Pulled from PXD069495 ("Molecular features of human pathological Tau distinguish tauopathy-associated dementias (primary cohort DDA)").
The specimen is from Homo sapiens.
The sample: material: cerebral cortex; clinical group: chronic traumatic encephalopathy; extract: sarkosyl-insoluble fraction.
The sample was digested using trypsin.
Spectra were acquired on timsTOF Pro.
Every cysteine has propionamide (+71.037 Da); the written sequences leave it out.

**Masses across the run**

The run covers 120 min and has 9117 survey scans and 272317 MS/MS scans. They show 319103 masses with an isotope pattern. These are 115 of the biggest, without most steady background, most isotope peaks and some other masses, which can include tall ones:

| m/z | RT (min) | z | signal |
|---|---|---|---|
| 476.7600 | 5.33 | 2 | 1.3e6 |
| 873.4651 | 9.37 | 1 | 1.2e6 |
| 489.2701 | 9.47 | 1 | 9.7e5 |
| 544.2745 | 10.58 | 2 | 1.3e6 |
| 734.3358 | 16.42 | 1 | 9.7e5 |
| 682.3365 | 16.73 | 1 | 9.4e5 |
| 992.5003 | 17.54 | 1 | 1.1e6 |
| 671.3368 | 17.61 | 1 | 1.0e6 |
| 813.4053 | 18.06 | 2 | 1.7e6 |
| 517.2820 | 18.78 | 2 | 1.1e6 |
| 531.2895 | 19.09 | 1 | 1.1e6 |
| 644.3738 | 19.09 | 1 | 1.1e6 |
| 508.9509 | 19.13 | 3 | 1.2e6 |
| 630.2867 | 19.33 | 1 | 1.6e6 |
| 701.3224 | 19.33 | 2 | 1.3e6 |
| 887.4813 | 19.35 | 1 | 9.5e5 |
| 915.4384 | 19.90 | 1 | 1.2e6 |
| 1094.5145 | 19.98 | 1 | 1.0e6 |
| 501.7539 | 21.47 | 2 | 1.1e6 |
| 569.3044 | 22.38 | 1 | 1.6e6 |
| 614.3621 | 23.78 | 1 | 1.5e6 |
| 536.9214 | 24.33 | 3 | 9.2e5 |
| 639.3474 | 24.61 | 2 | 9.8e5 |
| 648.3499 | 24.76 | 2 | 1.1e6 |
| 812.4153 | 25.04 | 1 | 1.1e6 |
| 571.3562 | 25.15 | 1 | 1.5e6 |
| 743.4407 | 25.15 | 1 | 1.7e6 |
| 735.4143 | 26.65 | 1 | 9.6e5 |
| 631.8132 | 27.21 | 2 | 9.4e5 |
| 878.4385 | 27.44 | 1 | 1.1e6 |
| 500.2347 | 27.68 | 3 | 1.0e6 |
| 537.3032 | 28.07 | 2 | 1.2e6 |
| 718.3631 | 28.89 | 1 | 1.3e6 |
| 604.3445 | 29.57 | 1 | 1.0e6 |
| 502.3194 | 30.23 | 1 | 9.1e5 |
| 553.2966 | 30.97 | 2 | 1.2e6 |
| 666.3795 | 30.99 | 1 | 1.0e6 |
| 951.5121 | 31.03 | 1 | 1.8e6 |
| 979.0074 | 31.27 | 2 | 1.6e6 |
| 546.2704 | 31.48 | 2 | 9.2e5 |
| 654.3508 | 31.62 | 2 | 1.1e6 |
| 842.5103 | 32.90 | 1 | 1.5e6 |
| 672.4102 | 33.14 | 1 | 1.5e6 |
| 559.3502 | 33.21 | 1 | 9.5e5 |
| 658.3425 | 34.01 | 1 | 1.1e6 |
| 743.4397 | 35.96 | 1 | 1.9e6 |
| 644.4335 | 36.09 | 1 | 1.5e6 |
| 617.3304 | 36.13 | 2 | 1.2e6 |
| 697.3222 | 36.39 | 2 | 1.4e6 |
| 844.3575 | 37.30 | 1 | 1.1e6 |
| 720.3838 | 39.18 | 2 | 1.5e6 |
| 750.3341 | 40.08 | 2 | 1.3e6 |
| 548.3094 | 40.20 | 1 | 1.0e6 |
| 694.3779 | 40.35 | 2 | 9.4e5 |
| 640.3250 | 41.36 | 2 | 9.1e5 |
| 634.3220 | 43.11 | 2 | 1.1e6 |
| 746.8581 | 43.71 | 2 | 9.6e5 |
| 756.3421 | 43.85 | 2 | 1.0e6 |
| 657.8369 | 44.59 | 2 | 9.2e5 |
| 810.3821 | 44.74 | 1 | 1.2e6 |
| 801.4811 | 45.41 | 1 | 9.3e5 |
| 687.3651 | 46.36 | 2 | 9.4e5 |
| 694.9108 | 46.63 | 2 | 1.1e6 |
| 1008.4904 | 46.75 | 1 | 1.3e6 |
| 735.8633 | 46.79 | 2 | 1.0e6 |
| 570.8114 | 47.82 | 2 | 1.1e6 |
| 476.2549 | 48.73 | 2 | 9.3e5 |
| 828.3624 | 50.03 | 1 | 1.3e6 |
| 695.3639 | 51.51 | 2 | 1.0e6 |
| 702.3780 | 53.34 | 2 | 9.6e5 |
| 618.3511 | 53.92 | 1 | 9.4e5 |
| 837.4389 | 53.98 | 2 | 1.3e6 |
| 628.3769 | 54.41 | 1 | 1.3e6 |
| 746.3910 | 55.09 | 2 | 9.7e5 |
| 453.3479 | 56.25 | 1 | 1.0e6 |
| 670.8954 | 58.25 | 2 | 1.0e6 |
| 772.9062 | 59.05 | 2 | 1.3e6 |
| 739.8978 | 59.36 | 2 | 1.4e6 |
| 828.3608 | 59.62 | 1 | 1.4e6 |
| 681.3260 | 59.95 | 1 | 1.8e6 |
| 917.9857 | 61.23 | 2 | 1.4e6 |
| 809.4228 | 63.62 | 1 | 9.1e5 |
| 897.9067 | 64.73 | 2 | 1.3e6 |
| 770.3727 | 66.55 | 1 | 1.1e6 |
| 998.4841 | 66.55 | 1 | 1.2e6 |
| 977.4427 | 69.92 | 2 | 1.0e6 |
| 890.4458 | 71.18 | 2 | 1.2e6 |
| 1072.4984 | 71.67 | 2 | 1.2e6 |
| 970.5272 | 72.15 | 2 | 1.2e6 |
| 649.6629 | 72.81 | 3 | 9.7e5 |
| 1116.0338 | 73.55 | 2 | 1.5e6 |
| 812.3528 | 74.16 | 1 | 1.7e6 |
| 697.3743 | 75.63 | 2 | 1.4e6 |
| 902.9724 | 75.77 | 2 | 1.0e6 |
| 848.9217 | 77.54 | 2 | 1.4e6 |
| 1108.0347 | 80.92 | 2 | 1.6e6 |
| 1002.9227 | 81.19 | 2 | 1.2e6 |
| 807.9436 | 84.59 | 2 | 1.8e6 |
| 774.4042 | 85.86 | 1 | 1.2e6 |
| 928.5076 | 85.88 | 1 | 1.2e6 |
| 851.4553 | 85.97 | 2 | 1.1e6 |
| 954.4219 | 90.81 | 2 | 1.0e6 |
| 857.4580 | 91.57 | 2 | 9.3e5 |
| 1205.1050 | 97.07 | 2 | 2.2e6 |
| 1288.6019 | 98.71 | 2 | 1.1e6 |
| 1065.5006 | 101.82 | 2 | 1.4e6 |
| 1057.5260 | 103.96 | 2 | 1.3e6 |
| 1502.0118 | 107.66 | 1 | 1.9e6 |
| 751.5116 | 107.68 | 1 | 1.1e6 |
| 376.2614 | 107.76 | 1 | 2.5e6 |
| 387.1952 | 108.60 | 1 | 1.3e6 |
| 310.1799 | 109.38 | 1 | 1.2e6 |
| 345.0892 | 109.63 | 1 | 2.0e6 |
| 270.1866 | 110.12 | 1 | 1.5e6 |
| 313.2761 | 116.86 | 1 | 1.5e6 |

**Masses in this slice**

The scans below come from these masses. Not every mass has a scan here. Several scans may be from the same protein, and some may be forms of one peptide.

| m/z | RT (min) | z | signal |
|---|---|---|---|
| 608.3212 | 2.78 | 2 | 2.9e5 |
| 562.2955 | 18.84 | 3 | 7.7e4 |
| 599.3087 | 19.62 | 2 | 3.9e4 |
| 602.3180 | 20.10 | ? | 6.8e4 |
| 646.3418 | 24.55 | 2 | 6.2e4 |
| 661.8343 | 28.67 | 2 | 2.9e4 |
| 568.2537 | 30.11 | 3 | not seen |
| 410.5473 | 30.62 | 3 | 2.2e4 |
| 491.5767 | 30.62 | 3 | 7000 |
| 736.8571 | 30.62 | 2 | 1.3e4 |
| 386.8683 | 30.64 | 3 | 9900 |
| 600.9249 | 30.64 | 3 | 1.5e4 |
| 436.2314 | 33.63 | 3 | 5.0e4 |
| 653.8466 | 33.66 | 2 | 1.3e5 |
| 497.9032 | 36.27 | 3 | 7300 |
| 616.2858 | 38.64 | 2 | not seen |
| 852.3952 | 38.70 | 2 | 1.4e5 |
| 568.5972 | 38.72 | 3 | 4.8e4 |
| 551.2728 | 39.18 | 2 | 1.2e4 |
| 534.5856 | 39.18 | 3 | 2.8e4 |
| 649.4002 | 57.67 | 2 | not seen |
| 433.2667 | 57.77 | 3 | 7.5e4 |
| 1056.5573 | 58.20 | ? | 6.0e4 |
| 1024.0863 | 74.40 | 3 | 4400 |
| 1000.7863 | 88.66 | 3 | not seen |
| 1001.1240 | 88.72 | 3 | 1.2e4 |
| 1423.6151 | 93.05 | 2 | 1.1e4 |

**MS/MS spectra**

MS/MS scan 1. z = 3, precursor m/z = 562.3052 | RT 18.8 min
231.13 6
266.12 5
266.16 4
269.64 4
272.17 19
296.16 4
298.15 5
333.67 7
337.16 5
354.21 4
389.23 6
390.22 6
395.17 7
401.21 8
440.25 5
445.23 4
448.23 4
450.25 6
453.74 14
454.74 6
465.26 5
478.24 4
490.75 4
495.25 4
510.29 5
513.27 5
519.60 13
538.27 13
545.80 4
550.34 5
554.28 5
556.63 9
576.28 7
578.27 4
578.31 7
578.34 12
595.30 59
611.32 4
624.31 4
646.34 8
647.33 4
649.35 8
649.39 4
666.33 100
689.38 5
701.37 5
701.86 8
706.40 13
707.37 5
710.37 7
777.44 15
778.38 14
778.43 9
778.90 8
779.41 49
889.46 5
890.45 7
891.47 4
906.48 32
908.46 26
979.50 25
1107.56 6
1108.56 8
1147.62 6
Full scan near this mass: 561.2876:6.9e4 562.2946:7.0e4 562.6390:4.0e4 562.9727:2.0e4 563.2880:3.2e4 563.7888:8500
Marked peaks: 666.33 (y6) | 595.30 (y5) | 779.41 (y7) | 906.48 (b8) | 908.46 (y8) | 979.50 (y9) | 272.17 (y2) | 777.44 (b7) | 453.74 (b8 2+) | 538.27 (y4) | 706.40 (b6) | 519.60 (y14 3+) | 578.34 (b5) | 556.63 (precursor-NH3 3+) | 701.86 (y13-NH3 2+) | 401.21 (y3) | 778.90 (y14 2+) | 1108.56 (y10 iso1) | 646.34 (y12 2+) | 333.67 (y6 2+) | 395.17 (int AGHE) | 710.37 (y13 2+) | 890.45 (y8-H2O) | 389.23 (b7 2+) | 390.22 (y7 2+) | 1107.56 (y10) | 454.74 (y8 2+) | 1147.62 (b11) | 450.25 (int HQAL) | 701.37 (y13-H2O 2+) | 707.37 (b13 2+) | 337.16 (int HQA) | 298.15 (y5 2+) | 266.12 (int HQ) | 554.28 (y10 2+) | 689.38 (b6-NH3) | 889.46 (b8-NH3) | 550.34 (a5) | 465.26 (b4) | 510.29 (b9 2+) | 578.27 (y5-NH3) | 448.23 (b4-NH3) | 266.16 (b2) | 545.80 (b10 2+) | 269.64 (y4 2+) | 445.23 (b8-NH3 2+)
Peptide matches:
- KHQALQAEIAGHEPR: near certain

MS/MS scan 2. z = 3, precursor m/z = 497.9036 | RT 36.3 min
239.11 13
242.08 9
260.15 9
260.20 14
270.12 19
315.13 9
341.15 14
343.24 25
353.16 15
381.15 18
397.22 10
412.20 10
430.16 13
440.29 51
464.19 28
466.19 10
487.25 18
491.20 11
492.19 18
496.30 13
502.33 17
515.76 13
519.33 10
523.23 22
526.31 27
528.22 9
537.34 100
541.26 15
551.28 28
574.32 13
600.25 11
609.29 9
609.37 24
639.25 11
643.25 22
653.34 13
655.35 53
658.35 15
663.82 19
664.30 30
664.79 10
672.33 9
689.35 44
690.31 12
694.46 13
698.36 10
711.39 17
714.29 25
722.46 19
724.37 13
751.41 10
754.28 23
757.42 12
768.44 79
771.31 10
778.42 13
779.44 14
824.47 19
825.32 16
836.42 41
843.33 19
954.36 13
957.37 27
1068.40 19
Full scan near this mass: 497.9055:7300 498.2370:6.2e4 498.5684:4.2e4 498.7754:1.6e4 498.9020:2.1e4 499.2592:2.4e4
Marked peaks: 689.35 (y6) | 836.42 (y7) | 664.30 (y12-NH3 2+) | 551.28 (y10 2+) | 663.82 (y12-H2O 2+) | 487.25 (y8 2+) | 260.20 (y2) | 574.32 (y5) | 515.76 (y9 2+) | 639.25 (b6-NH3) | 664.79 (b12-NH3 2+) | 672.33 (y6-NH3)
Peptide matches:
- FQDAGHFDAENIK: near certain

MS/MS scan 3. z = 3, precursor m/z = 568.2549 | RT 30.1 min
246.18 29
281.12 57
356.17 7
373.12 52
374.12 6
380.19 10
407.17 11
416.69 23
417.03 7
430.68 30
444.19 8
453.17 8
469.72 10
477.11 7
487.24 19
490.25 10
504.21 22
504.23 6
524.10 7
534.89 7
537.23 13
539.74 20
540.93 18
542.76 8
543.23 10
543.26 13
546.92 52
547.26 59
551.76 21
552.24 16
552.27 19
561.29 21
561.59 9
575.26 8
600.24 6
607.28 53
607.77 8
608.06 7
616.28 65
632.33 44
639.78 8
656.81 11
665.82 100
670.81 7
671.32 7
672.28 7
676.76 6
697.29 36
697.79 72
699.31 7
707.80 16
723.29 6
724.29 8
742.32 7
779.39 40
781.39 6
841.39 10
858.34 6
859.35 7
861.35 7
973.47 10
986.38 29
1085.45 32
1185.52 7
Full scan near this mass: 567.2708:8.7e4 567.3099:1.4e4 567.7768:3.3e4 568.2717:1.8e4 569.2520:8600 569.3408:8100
Marked peaks: 665.82 (y12 2+) | 616.28 (y11 2+) | 547.26 (precursor-CH4SO 3+ iso1) | 607.28 (y11-H2O 2+) | 546.92 (precursor-CH4SO 3+) | 373.12 (b4) | 632.33 (y6) | 779.39 (y7) | 246.18 (y2) | 561.29 (y5) | 551.76 (y10 2+) | 487.24 (y9 2+) | 537.23 (b6-CH4SO) | 656.81 (y12-H2O 2+) | 973.47 (y9) | 490.25 (y4) | 542.76 (y10-H2O 2+) | 607.77 (y11-NH3 2+) | 453.17 (int EEGH) | 356.17 (int HFA) | 723.29 (b8-CH4SO)
Peptide matches:
- GN[-17.0265]AM[+15.9949]VEEGHFAAEDVK: likely

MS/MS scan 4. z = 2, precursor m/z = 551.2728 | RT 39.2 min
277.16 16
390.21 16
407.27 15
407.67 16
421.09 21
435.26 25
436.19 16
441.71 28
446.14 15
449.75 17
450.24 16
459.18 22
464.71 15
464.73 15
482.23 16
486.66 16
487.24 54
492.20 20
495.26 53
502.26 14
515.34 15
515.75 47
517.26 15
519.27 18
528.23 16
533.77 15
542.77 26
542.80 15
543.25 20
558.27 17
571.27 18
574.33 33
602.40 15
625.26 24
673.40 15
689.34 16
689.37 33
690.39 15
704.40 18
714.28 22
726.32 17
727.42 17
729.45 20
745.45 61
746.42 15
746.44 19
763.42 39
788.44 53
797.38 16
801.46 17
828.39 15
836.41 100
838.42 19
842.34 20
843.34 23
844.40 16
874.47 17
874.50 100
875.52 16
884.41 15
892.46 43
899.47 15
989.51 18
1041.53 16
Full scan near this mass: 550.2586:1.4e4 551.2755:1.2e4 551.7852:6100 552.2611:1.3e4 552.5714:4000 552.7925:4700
Relative to scan 2, the neutral mass is about 390.16 Da lighter. The peaks in common include scan 2's y5, y6, y7, y8 2+ and y9 2+.
Marked peaks: 836.41 (y7) | 487.24 (y8 2+) | 515.75 (y9 2+) | 574.33 (y5) | 842.34 (b8) | 528.23 (b5) | 689.34 (y6)
Peptide matches:
- AGHFDAENIK: near certain

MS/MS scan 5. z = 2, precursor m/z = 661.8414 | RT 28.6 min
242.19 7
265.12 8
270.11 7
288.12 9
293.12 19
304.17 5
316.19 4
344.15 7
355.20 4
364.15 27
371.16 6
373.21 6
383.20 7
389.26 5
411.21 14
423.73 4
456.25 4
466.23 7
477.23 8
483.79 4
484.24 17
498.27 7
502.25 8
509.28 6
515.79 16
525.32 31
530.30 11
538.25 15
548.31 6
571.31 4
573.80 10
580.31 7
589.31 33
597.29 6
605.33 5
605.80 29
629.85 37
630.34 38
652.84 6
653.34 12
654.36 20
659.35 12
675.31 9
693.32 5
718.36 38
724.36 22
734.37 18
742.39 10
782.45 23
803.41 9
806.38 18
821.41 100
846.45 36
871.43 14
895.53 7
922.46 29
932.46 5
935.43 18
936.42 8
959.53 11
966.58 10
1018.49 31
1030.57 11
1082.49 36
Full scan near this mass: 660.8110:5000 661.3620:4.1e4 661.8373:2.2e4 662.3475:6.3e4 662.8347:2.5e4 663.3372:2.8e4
Marked peaks: 630.34 (precursor-CH4SO 2+ iso1) | 718.36 (y6) | 629.85 (precursor-CH4SO 2+) | 846.45 (y7) | 589.31 (y5) | 525.32 (y5-CH4SO) | 364.15 (b3) | 782.45 (y7-CH4SO) | 654.36 (y6-CH4SO) | 293.12 (b2) | 734.37 (b6) | 515.79 (y9 2+) | 653.34 (precursor-NH3 2+) | 959.53 (y8) | 1030.57 (y9) | 966.58 (y9-CH4SO) | 477.23 (b4) | 265.12 (a2) | 580.31 (y10 2+) | 895.53 (y8-CH4SO) | 652.84 (precursor-H2O 2+) | 548.31 (y10-CH4SO 2+) | 605.33 (b5) | 423.73 (y7 2+) | 571.31 (y10-H2O 2+) | 483.79 (y9-CH4SO 2+)
Peptide matches:
- YEALKEPM[+15.9949]VAR: likely

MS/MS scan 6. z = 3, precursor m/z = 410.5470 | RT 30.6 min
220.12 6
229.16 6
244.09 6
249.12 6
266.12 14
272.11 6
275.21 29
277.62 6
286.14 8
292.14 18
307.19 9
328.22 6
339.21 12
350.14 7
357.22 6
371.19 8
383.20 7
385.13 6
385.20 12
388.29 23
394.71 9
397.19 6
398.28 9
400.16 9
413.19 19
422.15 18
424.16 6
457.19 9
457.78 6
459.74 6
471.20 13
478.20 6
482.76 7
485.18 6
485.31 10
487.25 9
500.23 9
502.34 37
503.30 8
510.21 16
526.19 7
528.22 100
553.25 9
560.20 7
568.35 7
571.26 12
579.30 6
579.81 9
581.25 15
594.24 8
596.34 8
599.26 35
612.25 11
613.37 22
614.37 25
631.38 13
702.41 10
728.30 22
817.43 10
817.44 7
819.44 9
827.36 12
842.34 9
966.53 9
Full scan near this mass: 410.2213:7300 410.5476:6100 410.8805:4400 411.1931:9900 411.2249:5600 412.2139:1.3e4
Compared with scan 4, this peptide measures about 128.09 Da heavier. Shared peaks include that scan's b5 and b8. Moved by the same mass, divided by the ion's charge: that scan's y5 to 702.41 (y6 here), y6 to 817.44 (y7 here), y9 2+ to 579.81 (y10 2+ here).
Marked peaks: 528.22 (b5) | 502.34 (y4) | 599.26 (b6) | 275.21 (y2) | 388.29 (y3) | 728.30 (b7) | 613.37 (y5-H2O) | 413.19 (b4) | 510.21 (b5-H2O) | 581.25 (b6-H2O) | 266.12 (b3) | 631.38 (y5) | 471.20 (int HFDA) | 571.26 (a6) | 385.20 (a4) | 485.31 (y4-NH3) | 702.41 (y6) | 307.19 (y5-H2O 2+) | 400.16 (int HFD) | 457.19 (int GHFD) | 500.23 (a5) | 579.81 (y10 2+) | 842.34 (b8) | 817.44 (y7) | 482.76 (y8 2+) | 244.09 (int EN)
Peptide matches:
- AGHFDAENIKK: near certain

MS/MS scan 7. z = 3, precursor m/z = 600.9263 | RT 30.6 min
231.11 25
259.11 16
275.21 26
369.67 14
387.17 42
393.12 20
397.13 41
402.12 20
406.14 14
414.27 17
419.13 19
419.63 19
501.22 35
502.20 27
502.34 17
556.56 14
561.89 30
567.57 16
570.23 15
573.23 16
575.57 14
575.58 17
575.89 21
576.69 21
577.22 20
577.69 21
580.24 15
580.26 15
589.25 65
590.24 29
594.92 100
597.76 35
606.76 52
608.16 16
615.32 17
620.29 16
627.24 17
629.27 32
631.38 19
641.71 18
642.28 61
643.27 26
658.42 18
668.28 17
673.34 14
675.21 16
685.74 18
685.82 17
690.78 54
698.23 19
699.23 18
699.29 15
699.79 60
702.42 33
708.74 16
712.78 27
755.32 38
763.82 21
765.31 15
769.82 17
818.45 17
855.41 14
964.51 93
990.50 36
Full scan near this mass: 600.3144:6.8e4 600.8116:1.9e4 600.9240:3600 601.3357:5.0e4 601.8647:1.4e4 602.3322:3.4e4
Relative to scan 6, this peptide measures about 571.14 Da heavier. The two peak together, so the shorter may have broken off the longer in the ion source. Shared peaks include scan 6's y2, y4, y5 and y6.
Marked peaks: 594.92 (precursor-H2O 3+) | 964.51 (y8) | 690.78 (y12-NH3 2+) | 702.42 (y6) | 275.21 (y2) | 576.69 (b10-H2O 2+) | 631.38 (y5) | 419.63 (b7 2+ iso1) | 419.13 (b7 2+) | 698.23 (b12-H2O 2+) | 502.34 (y4) | 615.32 (y11 2+) | 699.29 (y12 2+)
Peptide matches:
- QFQDAGHFDAENIKK plus an iron(III) ion in place of three protons (+52.911 Da), site not determined: very likely

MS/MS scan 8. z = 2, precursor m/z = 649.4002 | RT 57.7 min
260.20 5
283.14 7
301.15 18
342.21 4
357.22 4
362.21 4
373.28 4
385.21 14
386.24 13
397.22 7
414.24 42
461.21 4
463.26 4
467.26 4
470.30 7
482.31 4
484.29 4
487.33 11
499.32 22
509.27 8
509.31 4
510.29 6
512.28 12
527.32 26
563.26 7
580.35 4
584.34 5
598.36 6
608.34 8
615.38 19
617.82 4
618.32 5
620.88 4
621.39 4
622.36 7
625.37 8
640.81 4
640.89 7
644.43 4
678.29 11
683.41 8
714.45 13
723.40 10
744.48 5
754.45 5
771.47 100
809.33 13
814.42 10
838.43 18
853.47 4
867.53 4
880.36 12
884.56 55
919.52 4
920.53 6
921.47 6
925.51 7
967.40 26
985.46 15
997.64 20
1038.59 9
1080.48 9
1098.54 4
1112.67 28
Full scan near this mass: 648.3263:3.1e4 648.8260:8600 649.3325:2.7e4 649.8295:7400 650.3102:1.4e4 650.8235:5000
Marked peaks: 771.47 (y7) | 884.56 (y8) | 414.24 (b4) | 1112.67 (y10) | 527.32 (b5) | 499.32 (y9 2+) | 997.64 (y9) | 615.38 (y5) | 301.15 (b3) | 386.24 (y7 2+) | 714.45 (y6) | 487.33 (y4) | 1038.59 (b10) | 683.41 (b7) | 925.51 (b9) | 283.14 (b3-H2O) | 470.30 (y4-NH3) | 640.89 (precursor-NH3 2+) | 397.22 (b4-NH3) | 598.36 (y5-NH3) | 510.29 (b5-NH3) | 584.34 (b6) | 260.20 (y2) | 754.45 (y7-NH3) | 509.31 (b5-H2O) | 342.21 (b7 2+) | 463.26 (b9 2+) | 373.28 (y3) | 621.39 (y11 2+ iso1) | 357.22 (int KDL) | 620.88 (y11 2+) | 867.53 (y8-NH3)
Peptide matches:
- GKDLIGVQNLLK: near certain
Further peaks fit a co-eluting peptide: FALSAMDMEQR [z=2] - 563.26 (y4) | 678.29 (y5) | 809.33 (y6) | 880.36 (y7) | 967.40 (y8) | 1080.48 (y9)

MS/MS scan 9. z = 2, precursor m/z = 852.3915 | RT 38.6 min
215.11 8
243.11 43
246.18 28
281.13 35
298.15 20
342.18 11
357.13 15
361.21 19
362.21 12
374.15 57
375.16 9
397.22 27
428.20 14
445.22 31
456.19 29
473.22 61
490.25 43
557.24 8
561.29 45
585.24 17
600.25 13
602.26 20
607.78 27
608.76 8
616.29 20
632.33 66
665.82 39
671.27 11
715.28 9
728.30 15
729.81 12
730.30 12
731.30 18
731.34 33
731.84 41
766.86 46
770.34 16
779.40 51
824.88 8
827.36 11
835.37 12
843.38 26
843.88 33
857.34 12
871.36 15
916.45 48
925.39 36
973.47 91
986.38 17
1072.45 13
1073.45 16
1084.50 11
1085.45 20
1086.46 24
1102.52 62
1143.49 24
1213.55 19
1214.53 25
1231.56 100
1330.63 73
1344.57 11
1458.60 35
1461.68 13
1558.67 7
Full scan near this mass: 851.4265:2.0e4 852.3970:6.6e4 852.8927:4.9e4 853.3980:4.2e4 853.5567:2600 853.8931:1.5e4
Marked peaks: 1231.56 (y11) | 973.47 (y9) | 1330.63 (y12) | 632.33 (y6) | 1102.52 (y10) | 473.22 (b5) | 374.15 (b4) | 779.40 (y7) | 916.45 (y8) | 766.86 (y14 2+) | 561.29 (y5) | 243.11 (b3) | 490.25 (y4) | 731.84 (y13 2+ iso1) | 665.82 (y12 2+) | 925.39 (b9) | 1458.60 (b14) | 843.88 (precursor-NH3 2+) | 731.34 (y13 2+) | 445.22 (a5) | 456.19 (b5-NH3) | 246.18 (y2) | 843.38 (precursor-H2O 2+) | 1214.53 (b12) | 1143.49 (b11) | 616.29 (y11 2+) | 602.26 (b6) | 1213.55 (y11-H2O) | 361.21 (y3) | 731.30 (b7) | 585.24 (b6-NH3) | 1073.45 (b10 iso1) | 357.13 (b4-NH3) | 1461.68 (y13) | 1072.45 (b10) | 729.81 (b14 2+) | 1084.50 (y10-H2O) | 215.11 (a3)
Peptide matches:
- GNAMVEEGHFAAEDVK: near certain

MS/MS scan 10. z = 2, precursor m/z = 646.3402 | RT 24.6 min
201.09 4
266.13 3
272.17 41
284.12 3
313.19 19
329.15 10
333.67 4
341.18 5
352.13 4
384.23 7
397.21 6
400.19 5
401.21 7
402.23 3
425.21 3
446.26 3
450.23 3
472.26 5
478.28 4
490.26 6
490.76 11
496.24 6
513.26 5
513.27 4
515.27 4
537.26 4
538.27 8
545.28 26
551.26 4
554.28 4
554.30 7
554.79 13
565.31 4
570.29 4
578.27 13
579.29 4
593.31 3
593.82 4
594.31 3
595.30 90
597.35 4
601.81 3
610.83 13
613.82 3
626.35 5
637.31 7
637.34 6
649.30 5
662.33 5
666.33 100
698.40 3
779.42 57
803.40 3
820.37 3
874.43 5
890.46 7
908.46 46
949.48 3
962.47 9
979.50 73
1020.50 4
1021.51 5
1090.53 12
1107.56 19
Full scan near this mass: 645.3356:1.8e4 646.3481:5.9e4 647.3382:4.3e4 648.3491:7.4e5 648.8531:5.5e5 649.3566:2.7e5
Compared with scan 1, the neutral mass is about 393.23 Da lighter. The peaks in common include scan 1's y5, y6, y6 2+, y7, y8, y9, y10 and y10 2+. Moved by the same mass: that scan's b8 to 513.26 (b5 here).
Marked peaks: 666.33 (y6) | 595.30 (y5) | 979.50 (y9) | 779.42 (y7) | 908.46 (y8) | 272.17 (y2) | 545.28 (y10-H2O 2+) | 1107.56 (y10) | 313.19 (b3) | 578.27 (y5-NH3) | 610.83 (y11 2+) | 1090.53 (y10-NH3) | 329.15 (int QAE) | 962.47 (y9-NH3) | 538.27 (y4) | 384.23 (b4) | 890.46 (y8-H2O) | 401.21 (y3) | 490.26 (y9 2+) | 496.24 (b5-NH3) | 637.34 (precursor-H2O 2+) | 626.35 (b6) | 513.26 (b5) | 874.43 (b9-NH3) | 649.30 (y6-NH3) | 554.28 (y10 2+) | 1020.50 (b10) | 333.67 (y6 2+) | 601.81 (y11-H2O 2+) | 266.13 (int AGH)
Peptide matches:
- ALQAEIAGHEPR: near certain

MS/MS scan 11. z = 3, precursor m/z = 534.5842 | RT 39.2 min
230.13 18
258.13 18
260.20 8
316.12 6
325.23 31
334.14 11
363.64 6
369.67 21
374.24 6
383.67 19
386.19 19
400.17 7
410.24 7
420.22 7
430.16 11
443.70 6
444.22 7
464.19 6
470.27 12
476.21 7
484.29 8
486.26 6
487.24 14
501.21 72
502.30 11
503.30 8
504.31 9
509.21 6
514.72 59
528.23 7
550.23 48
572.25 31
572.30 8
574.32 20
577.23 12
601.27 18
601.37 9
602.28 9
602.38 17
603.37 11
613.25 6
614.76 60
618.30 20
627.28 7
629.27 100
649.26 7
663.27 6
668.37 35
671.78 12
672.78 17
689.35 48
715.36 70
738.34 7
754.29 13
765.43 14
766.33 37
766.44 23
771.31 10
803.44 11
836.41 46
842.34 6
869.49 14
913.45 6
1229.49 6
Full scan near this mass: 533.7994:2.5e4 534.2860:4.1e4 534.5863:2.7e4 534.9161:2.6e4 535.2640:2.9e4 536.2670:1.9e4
Compared with scan 2, this peptide measures about 110.04 Da heavier. The peaks in common include scan 2's y2, y5, y6, y7 and y8 2+.
Marked peaks: 629.27 (b6) | 501.21 (b4) | 614.76 (b11 2+) | 514.72 (b9 2+) | 550.23 (b10 2+) | 689.35 (y6) | 836.41 (y7) | 766.33 (b7) | 572.25 (b5) | 574.32 (y5) | 386.19 (b3-H2O) | 383.67 (b7 2+) | 258.13 (b2-H2O) | 601.27 (a6) | 487.24 (y8 2+) | 671.78 (b12 2+) | 430.16 (int DAEN) | 334.14 (int FDA) | 260.20 (y2) | 738.34 (a7) | 486.26 (y4-NH3) | 374.24 (y3) | 316.12 (int DAE) | 663.27 (b12-NH3 2+)
Peptide matches:
- QFQD[-18.0106]AGHFDAENIK: likely

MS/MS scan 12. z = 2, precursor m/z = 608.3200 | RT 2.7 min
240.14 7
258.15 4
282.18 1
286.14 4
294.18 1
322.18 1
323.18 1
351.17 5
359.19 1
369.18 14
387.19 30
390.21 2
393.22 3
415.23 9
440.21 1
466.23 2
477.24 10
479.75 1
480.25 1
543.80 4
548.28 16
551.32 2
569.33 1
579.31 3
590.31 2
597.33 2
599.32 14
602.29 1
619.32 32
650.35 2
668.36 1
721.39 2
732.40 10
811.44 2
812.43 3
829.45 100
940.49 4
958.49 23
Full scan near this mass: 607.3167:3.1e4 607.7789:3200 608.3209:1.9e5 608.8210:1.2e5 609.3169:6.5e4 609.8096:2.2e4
Marked peaks: 829.45 (y8) | 619.32 (y6) | 387.19 (b3) | 958.49 (y9) | 548.28 (y5) | 599.32 (precursor-H2O 2+) | 369.18 (b3-H2O) | 477.24 (y4) | 732.40 (y7) | 415.23 (y8 2+) | 240.14 (b2-H2O) | 543.80 (y10 2+) | 940.49 (y9-H2O) | 258.15 (b2) | 812.43 (y8-NH3) | 579.31 (b5-H2O) | 597.33 (b5) | 811.44 (y8-H2O) | 390.21 (y3) | 650.35 (b6-H2O) | 721.39 (b7-H2O) | 466.23 (b4-H2O) | 668.36 (b6) | 480.25 (y9 2+ iso1) | 282.18 (int PIA) | 602.29 (y6-NH3) | 479.75 (y9 2+) | 359.19 (a3) | 569.33 (a5)
Peptide matches:
- EKEPIAASTNR: near certain

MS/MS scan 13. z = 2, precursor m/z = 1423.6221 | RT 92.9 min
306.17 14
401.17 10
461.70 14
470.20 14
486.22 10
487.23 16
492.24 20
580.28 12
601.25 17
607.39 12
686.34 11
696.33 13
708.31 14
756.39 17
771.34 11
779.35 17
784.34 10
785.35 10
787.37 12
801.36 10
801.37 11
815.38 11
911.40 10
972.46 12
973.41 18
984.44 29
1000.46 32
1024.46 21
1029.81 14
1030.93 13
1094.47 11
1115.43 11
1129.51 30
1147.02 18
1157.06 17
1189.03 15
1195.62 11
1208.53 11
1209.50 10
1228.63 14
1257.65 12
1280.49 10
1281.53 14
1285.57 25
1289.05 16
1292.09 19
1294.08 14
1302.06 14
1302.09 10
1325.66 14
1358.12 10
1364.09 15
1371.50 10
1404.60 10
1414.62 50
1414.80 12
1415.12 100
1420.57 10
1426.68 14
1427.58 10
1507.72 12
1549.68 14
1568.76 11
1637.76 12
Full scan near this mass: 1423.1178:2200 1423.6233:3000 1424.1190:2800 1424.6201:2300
Marked peaks: 1415.12 (precursor-NH3 2+) | 1414.62 (precursor-H2O 2+) | 1000.46 (b9) | 492.24 (y3) | 601.25 (b5) | 779.35 (y6) | 1302.06 (y22 2+) | 1549.68 (b13-NH3) | 708.31 (y5) | 1637.76 (b14) | 972.46 (a9) | 1094.47 (y9) | 801.36 (b7) | 1427.58 (y12) | 911.40 (b8-H2O) | 486.22 (b4) | 1209.50 (y10) | 784.34 (b7-NH3)
Peptide matches:
- QDLEDSLQAQQYFADAN[+0.9840]EAESWMR: very likely

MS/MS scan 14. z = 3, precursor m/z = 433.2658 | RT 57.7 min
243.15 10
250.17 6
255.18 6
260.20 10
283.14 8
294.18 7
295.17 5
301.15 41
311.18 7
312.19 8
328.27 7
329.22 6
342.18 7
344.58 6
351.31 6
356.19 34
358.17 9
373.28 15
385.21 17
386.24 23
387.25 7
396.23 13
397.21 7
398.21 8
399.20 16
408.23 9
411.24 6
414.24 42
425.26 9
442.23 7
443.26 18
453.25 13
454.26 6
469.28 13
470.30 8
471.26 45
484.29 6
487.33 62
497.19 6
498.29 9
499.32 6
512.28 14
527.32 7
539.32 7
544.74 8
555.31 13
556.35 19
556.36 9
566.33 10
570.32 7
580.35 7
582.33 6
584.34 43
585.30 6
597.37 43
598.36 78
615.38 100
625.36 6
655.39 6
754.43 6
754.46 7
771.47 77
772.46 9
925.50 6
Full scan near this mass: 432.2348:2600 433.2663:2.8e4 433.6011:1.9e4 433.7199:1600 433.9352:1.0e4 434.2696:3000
The same neutral mass as scan 8, at another charge and at about the same time. Shared peaks include scan 8's b9, y2, y3, y4, y5, y7, y7 2+ and y9 2+.
Marked peaks: 615.38 (y5) | 598.36 (y5-NH3) | 771.47 (y7) | 487.33 (y4) | 584.34 (b6) | 414.24 (b4) | 301.15 (b3) | 356.19 (int QNL) | 386.24 (y7 2+) | 556.35 (a6) | 399.20 (int GVQN) | 373.28 (y3) | 260.20 (y2) | 566.33 (b6-H2O) | 283.14 (b3-H2O) | 470.30 (y4-NH3) | 527.32 (b5) | 754.46 (y7-NH3) | 397.21 (b4-NH3) | 454.26 (b9-H2O 2+) | 499.32 (y9 2+) | 925.50 (b9)
Peptide matches:
- GKDLIGVQNLLK: near certain

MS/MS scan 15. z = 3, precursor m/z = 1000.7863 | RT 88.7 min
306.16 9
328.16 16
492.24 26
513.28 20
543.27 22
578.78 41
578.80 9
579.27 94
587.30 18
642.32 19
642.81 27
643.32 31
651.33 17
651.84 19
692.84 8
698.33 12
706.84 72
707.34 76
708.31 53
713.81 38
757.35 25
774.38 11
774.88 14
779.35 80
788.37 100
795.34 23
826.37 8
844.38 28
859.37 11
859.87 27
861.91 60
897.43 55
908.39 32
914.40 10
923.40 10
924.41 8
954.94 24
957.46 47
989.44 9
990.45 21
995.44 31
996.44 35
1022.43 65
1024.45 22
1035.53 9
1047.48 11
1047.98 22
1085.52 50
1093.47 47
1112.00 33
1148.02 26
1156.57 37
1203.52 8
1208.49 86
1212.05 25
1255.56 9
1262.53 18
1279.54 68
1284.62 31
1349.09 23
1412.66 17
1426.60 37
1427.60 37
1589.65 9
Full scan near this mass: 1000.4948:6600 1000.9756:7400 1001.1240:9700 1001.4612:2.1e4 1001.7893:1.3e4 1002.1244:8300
Marked peaks: none
Peptide matches: no peptide assigned

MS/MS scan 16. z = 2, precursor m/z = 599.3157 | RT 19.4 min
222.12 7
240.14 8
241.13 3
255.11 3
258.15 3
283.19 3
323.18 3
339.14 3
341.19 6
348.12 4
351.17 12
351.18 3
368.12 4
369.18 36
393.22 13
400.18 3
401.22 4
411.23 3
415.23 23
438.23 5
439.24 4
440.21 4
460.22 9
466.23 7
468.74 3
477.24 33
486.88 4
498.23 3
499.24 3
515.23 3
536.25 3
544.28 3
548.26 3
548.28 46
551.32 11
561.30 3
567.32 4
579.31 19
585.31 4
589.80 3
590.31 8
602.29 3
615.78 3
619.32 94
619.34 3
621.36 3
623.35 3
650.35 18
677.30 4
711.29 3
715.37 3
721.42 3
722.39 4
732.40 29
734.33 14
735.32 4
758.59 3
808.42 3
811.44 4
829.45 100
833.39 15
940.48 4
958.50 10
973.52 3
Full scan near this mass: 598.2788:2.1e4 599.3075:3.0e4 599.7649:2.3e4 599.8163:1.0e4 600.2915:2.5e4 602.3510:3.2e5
Against scan 12, this peptide measures about 18.01 Da lighter. Shared peaks include scan 12's y4, y5, y6, y7, y8, y8 2+ and y9. Shifted by that mass: that scan's b2 to 240.14, b3 to 369.18, b5 to 579.31, b6 to 650.35.
Marked peaks: 829.45 (y8) | 619.32 (y6) | 548.28 (y5) | 369.18 (b3) | 477.24 (y4) | 732.40 (y7) | 415.23 (y8 2+) | 579.31 (b5) | 650.35 (b6) | 351.17 (b3-H2O) | 551.32 (a5) | 958.50 (y9) | 460.22 (y4-NH3) | 590.31 (precursor-H2O 2+) | 240.14 (b2) | 222.12 (b2-H2O) | 466.23 (b4) | 811.44 (y8-H2O) | 940.48 (y9-H2O) | 561.30 (b5-H2O) | 602.29 (y6-NH3) | 411.23 (int EPIA) | 808.42 (b8) | 715.37 (y7-NH3)
Peptide matches:
- [-18.0106]-EKEPIAASTNR: likely

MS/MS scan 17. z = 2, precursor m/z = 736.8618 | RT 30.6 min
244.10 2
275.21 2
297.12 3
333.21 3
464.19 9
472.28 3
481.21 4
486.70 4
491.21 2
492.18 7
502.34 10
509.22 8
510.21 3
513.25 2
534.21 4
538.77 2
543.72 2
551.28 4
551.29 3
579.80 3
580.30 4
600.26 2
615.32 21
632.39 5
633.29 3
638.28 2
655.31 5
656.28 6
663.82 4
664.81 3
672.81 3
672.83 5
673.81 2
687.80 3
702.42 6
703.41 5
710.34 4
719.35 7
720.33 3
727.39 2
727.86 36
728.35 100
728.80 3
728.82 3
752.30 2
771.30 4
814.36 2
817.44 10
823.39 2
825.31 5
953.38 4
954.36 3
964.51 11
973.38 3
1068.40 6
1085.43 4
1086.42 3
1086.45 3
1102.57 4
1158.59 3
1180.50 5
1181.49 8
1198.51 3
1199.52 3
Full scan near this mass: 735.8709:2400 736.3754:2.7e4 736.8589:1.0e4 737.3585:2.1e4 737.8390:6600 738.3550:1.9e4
Against scan 6, the neutral mass is about 243.09 Da heavier. The two peak together, so the shorter may have broken off the longer in the ion source. The peaks in common include scan 6's y2, y4, y6, y7 and y10 2+. Moved by the same mass: that scan's b3 to 509.22 (b5 here), b4 to 656.28 (b6 here), b5 to 771.30 (b7 here), b8 to 1085.43 (b10 here).
Marked peaks: 728.35 (precursor-NH3 2+) | 727.86 (precursor-H2O 2+) | 615.32 (y11 2+) | 964.51 (y8) | 502.34 (y4) | 817.44 (y7) | 1181.49 (b11-NH3) | 509.22 (b5) | 492.18 (b5-NH3) | 656.28 (b6) | 702.42 (y6) | 1068.40 (b10-NH3) | 1180.50 (b11-H2O) | 672.83 (y12 2+) | 825.31 (b8-NH3) | 655.31 (b12-NH3 2+) | 771.30 (b7) | 1085.43 (b10) | 534.21 (b10-H2O 2+) | 953.38 (b9-H2O) | 663.82 (b12 2+) | 1199.52 (b11 iso1) | 1158.59 (y10) | 579.80 (y10 2+) | 1198.51 (b11) | 954.36 (b9-NH3) | 551.29 (y9 2+) | 297.12 (b3-H2O) | 491.21 (b5-H2O) | 638.28 (b6-H2O) | 244.10 (b2) | 275.21 (y2)
Peptide matches:
- QDAGHFDAENIKK: near certain

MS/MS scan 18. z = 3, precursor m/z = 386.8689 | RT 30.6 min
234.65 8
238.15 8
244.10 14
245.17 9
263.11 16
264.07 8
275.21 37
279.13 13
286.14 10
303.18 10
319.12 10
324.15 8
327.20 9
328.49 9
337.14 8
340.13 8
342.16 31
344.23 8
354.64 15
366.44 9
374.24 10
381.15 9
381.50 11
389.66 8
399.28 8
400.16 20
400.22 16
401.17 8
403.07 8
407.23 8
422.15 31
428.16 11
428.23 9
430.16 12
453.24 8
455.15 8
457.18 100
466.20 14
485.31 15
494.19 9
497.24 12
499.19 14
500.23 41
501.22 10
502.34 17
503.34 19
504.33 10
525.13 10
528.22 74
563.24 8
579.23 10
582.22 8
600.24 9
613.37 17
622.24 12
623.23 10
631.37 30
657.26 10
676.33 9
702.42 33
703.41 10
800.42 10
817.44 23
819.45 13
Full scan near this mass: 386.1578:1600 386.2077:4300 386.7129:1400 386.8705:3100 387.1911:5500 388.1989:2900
Against scan 6, this peptide measures about 71.03 Da lighter. The two peak together, so the shorter may have broken off the longer in the ion source. Recurring here: that scan's y2, y4, y5, y6 and y7. Shifted by that mass: scan 6's b4 to 342.16 (b3 here), b5 to 457.18 (b4 here), b6 to 528.22 (b5 here), b7 to 657.26 (b6 here).
Marked peaks: 457.18 (b4) | 528.22 (b5) | 500.23 (a5) | 275.21 (y2) | 702.42 (y6) | 342.16 (b3) | 631.37 (y5) | 817.44 (y7) | 400.16 (int HFD) | 613.37 (y5-H2O) | 502.34 (y4) | 400.22 (y7-H2O 2+) | 485.31 (y4-NH3) | 430.16 (int DAEN) | 657.26 (b6) | 800.42 (y7-NH3)
Peptide matches:
- GHFDAENIKK: near certain

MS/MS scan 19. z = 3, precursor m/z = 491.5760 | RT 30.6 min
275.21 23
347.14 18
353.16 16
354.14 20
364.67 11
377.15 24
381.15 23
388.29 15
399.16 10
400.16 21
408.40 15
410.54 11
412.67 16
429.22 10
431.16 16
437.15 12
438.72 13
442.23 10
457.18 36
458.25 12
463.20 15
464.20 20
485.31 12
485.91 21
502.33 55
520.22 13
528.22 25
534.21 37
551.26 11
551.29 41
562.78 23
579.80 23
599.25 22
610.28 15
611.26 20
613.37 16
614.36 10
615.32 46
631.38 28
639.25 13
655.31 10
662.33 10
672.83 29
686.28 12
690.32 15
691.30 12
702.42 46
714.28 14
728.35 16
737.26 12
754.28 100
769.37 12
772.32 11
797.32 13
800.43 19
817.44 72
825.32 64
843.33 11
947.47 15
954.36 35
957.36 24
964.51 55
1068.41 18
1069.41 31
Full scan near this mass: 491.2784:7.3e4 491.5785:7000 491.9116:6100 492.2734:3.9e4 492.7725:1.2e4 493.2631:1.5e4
The same neutral mass as scan 17, at another charge and at about the same time. The peaks in common include scan 17's y4, y6, y7, y8, y9 2+, y10 2+, y11 2+ and y12 2+.
Marked peaks: 754.28 (b7-NH3) | 817.44 (y7) | 825.32 (b8-NH3) | 964.51 (y8) | 502.33 (y4) | 702.42 (y6) | 615.32 (y11 2+) | 551.29 (y9 2+) | 534.21 (b10-H2O 2+) | 457.18 (int GHFD) | 954.36 (b9-NH3) | 672.83 (y12 2+) | 631.38 (y5) | 377.15 (b7-H2O 2+) | 381.15 (int DAGH) | 579.80 (y10 2+) | 275.21 (y2) | 400.16 (int HFD) | 354.14 (b4-H2O) | 1068.41 (b10-NH3) | 613.37 (y5-H2O) | 412.67 (b8-H2O 2+) | 388.29 (y3) | 947.47 (y8-NH3) | 639.25 (b6-NH3) | 485.31 (y4-NH3) | 614.36 (y5-NH3)
Peptide matches:
- QDAGHFDAENIKK: near certain

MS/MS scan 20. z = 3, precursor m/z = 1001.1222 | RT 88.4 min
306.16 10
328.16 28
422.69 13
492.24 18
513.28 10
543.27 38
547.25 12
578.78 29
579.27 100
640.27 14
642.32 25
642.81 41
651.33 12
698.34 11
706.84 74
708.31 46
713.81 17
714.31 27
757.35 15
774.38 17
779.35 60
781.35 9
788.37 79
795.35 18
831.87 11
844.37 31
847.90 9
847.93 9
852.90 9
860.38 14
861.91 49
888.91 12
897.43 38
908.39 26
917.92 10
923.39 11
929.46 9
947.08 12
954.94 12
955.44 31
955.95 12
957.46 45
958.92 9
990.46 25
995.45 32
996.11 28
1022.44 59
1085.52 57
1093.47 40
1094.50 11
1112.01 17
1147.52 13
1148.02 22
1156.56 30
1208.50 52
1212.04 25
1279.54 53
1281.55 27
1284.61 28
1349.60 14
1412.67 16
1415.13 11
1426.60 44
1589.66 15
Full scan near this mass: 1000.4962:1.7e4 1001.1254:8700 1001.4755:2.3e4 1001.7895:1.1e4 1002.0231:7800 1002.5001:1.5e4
Against scan 13, this peptide measures about 155.12 Da heavier. Recurring here: scan 13's y3, y5 and y6.
Marked peaks: 579.27 (y4) | 788.37 (b13 2+) | 706.84 (b12 2+) | 779.35 (y6) | 1022.44 (y8) | 1085.52 (b9) | 1279.54 (y11) | 1208.50 (y10) | 861.91 (b14 2+) | 708.31 (y5) | 957.46 (b8) | 1426.60 (y12) | 642.81 (b11 2+) | 1093.47 (y9) | 543.27 (b9 2+) | 897.43 (b15 2+) | 995.45 (precursor-NH3 3+) | 844.37 (b7) | 1156.56 (b10) | 578.78 (b10 2+) | 328.16 (int QAQ) | 1284.61 (b11) | 714.31 (y12 2+ iso1) | 908.39 (y7) | 1212.04 (b21 2+) | 990.46 (b17 2+) | 642.32 (b5) | 1148.02 (b20 2+ iso1) | 795.35 (y13 2+) | 492.24 (y3) | 713.81 (y12 2+) | 1112.01 (b19 2+) | 1412.67 (b12) | 757.35 (b6) | 1589.66 (y13) | 640.27 (y11 2+) | 1147.52 (b20 2+) | 422.69 (b7 2+) | 888.91 (b15-NH3 2+) | 954.94 (b16 2+) | 923.39 (y15 2+) | 698.34 (b12-NH3 2+) | 513.28 (b4) | 306.16 (y2) | 852.90 (b14-H2O 2+) | 958.92 (y16 2+) | 929.46 (a8)
Peptide matches:
- RQDLEDSLQAQQYFADANEAESWMR: near certain

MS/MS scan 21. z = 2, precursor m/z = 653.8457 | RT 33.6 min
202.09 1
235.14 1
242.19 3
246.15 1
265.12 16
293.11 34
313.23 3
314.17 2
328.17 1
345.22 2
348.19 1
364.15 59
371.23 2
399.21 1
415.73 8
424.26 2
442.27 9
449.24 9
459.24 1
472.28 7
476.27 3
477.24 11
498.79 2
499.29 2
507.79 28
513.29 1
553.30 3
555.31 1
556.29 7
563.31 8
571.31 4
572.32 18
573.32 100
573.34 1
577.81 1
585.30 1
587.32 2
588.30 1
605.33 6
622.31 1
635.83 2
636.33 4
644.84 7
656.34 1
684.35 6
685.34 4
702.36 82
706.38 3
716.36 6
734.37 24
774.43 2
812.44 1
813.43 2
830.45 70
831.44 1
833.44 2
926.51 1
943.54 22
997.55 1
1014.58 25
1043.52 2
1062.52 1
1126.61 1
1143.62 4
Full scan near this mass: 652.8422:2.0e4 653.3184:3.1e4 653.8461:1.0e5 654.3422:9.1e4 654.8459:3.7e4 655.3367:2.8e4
Marked peaks: 573.32 (y5) | 702.36 (y6) | 830.45 (y7) | 364.15 (b3) | 293.11 (b2) | 507.79 (y9 2+) | 1014.58 (y9) | 734.37 (b6) | 943.54 (y8) | 572.32 (y10 2+) | 265.12 (a2) | 477.24 (b4) | 442.27 (int EALK) | 449.24 (a4) | 415.73 (y7 2+) | 563.31 (y10-H2O 2+) | 472.28 (y8 2+) | 644.84 (precursor-H2O 2+) | 556.29 (y5-NH3) | 684.35 (y6-H2O) | 716.36 (b6-H2O) | 605.33 (b5) | 685.34 (y6-NH3) | 1143.62 (y10) | 476.27 (y4) | 706.38 (a6) | 242.19 (int LK) | 313.23 (int ALK) | 345.22 (y3) | 314.17 (int EAL) | 1043.52 (b9-H2O) | 499.29 (y9-H2O 2+ iso1) | 498.79 (y9-H2O 2+) | 587.32 (b5-H2O) | 328.17 (int PMV) | 246.15 (y2) | 812.44 (y7-H2O) | 926.51 (y8-NH3) | 399.21 (int PMVA) | 459.24 (y4-NH3) | 997.55 (y9-NH3) | 1126.61 (y10-NH3) | 588.30 (b5-NH3) | 831.44 (b7)
Peptide matches:
- YEALKEPMVAR: near certain

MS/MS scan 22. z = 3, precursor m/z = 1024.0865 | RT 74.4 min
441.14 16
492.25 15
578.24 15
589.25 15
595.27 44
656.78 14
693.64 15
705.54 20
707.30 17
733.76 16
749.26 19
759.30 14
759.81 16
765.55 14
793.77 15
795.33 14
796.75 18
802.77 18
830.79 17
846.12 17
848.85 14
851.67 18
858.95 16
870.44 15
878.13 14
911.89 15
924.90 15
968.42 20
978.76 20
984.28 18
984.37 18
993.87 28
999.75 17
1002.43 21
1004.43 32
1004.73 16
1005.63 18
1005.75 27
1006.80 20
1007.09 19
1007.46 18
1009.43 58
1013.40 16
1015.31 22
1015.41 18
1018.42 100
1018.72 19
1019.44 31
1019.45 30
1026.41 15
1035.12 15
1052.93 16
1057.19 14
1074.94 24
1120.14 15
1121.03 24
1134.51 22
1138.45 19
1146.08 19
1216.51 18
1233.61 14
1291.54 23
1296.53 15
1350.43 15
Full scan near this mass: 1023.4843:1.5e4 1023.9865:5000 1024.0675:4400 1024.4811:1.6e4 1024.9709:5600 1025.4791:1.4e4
Marked peaks: 1018.42 (precursor-NH3 3+) | 595.27 (y4) | 1138.45 (b9) | 578.24 (y4-NH3) | 795.33 (y6)
Peptide matches:
- RQDLEDSLQAQQYFADANEAESWM[+15.9949]R with an iron(III) ion in place of three protons (+52.911 Da); the site is not settled: long shot

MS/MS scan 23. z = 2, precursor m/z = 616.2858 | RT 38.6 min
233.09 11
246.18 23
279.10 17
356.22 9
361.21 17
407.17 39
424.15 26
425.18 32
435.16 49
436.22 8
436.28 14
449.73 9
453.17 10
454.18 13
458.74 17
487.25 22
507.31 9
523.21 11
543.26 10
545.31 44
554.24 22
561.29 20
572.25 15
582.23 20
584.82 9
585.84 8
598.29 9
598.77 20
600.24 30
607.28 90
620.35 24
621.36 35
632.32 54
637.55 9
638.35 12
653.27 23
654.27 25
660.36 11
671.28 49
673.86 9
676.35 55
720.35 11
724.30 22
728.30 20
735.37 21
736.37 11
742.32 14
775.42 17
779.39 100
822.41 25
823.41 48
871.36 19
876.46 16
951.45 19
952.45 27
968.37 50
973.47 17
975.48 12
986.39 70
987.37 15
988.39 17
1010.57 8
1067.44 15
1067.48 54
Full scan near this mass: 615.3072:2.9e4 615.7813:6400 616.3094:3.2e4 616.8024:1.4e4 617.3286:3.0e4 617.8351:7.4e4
Relative to scan 9, the neutral mass is about 472.21 Da lighter. Shared peaks include scan 9's y2, y3, y5, y6, y7 and y9. Shifted by that mass: scan 9's b9 to 453.17 (b4 here), b10 to 600.24 (b5 here), b11 to 671.28 (b6 here), b12 to 742.32 (b7 here), b14 to 986.39 (b9 here).
Marked peaks: 779.39 (y7) | 607.28 (precursor-H2O 2+) | 986.39 (b9) | 632.32 (y6) | 968.37 (b9-H2O) | 435.16 (b4-H2O) | 671.28 (b6) | 425.18 (a4) | 600.24 (b5) | 653.27 (b6-H2O) | 246.18 (y2) | 487.25 (y9 2+) | 724.30 (b7-H2O) | 561.29 (y5) | 582.23 (b5-H2O) | 871.36 (b8) | 973.47 (y9) | 361.21 (y3) | 458.74 (y8 2+) | 1067.44 (b10-H2O) | 572.25 (a5) | 742.32 (b7) | 543.26 (y10-NH3 2+) | 453.17 (b4) | 449.73 (y8-H2O 2+)
Peptide matches:
- EEGHFAAEDVK: near certain

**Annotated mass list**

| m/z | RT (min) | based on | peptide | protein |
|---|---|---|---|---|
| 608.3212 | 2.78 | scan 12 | EKEPIAASTNR | SPTAN1 |
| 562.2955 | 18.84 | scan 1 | KHQALQAEIAGHEPR | SPTAN1 |
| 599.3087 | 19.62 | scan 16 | [-18.0106]-EKEPIAASTNR (uncertain) | SPTAN1, if the peptide is right |
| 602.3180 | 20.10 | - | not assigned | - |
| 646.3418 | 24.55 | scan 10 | ALQAEIAGHEPR | SPTAN1 |
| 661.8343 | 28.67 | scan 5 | YEALKEPM[+15.9949]VAR (uncertain) | SPTAN1, if the peptide is right |
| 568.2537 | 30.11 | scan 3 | GN[-17.0265]AM[+15.9949]VEEGHFAAEDVK (uncertain) | SPTAN1, if the peptide is right |
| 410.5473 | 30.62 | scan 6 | AGHFDAENIKK | SPTAN1 |
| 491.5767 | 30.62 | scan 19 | QDAGHFDAENIKK | SPTAN1 |
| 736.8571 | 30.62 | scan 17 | QDAGHFDAENIKK | SPTAN1 |
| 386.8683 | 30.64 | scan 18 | GHFDAENIKK | SPTAN1 |
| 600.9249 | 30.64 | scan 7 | QFQDAGHFDAENIKK with an iron(III) ion in place of three protons (+52.911 Da); the site is not settled | SPTAN1 |
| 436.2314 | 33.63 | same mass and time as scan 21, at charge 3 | YEALKEPMVAR | SPTAN1 |
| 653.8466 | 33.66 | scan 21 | YEALKEPMVAR | SPTAN1 |
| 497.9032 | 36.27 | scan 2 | FQDAGHFDAENIK | SPTAN1 |
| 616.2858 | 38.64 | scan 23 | EEGHFAAEDVK | SPTAN1 |
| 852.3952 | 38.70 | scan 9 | GNAMVEEGHFAAEDVK | SPTAN1 |
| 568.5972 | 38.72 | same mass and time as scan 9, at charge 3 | GNAMVEEGHFAAEDVK | SPTAN1 |
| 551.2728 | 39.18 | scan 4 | AGHFDAENIK | SPTAN1 |
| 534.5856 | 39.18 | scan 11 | QFQD[-18.0106]AGHFDAENIK (uncertain) | SPTAN1, if the peptide is right |
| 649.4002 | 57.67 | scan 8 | GKDLIGVQNLLK | SPTAN1 |
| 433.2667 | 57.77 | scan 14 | GKDLIGVQNLLK | SPTAN1 |
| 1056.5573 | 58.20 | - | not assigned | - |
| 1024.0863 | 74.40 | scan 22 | RQDLEDSLQAQQYFADANEAESWM[+15.9949]R plus an iron(III) ion in place of three protons (+52.911 Da), site not determined (only a guess) | SPTAN1, if the peptide is right |
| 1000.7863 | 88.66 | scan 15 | not assigned | - |
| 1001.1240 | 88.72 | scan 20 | RQDLEDSLQAQQYFADANEAESWMR | SPTAN1 |
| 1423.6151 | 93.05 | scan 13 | QDLEDSLQAQQYFADAN[+0.9840]EAESWMR | SPTAN1 |

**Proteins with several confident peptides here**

- Scans 1, 2, 4, 6, 7, 8, 9, 10, 12, 13, 14, 17, 18, 19, 20, 21 and 23: 15 peptides of Spectrin alpha chain, non-erythrocytic 1 (SPTAN1, Q13813). These scans cover residues 743-757, 766-776, 802-839, 847-862 and 883-907 of its 2472 residues. Scans 3, 5, 11, 16 and 22 may belong here too.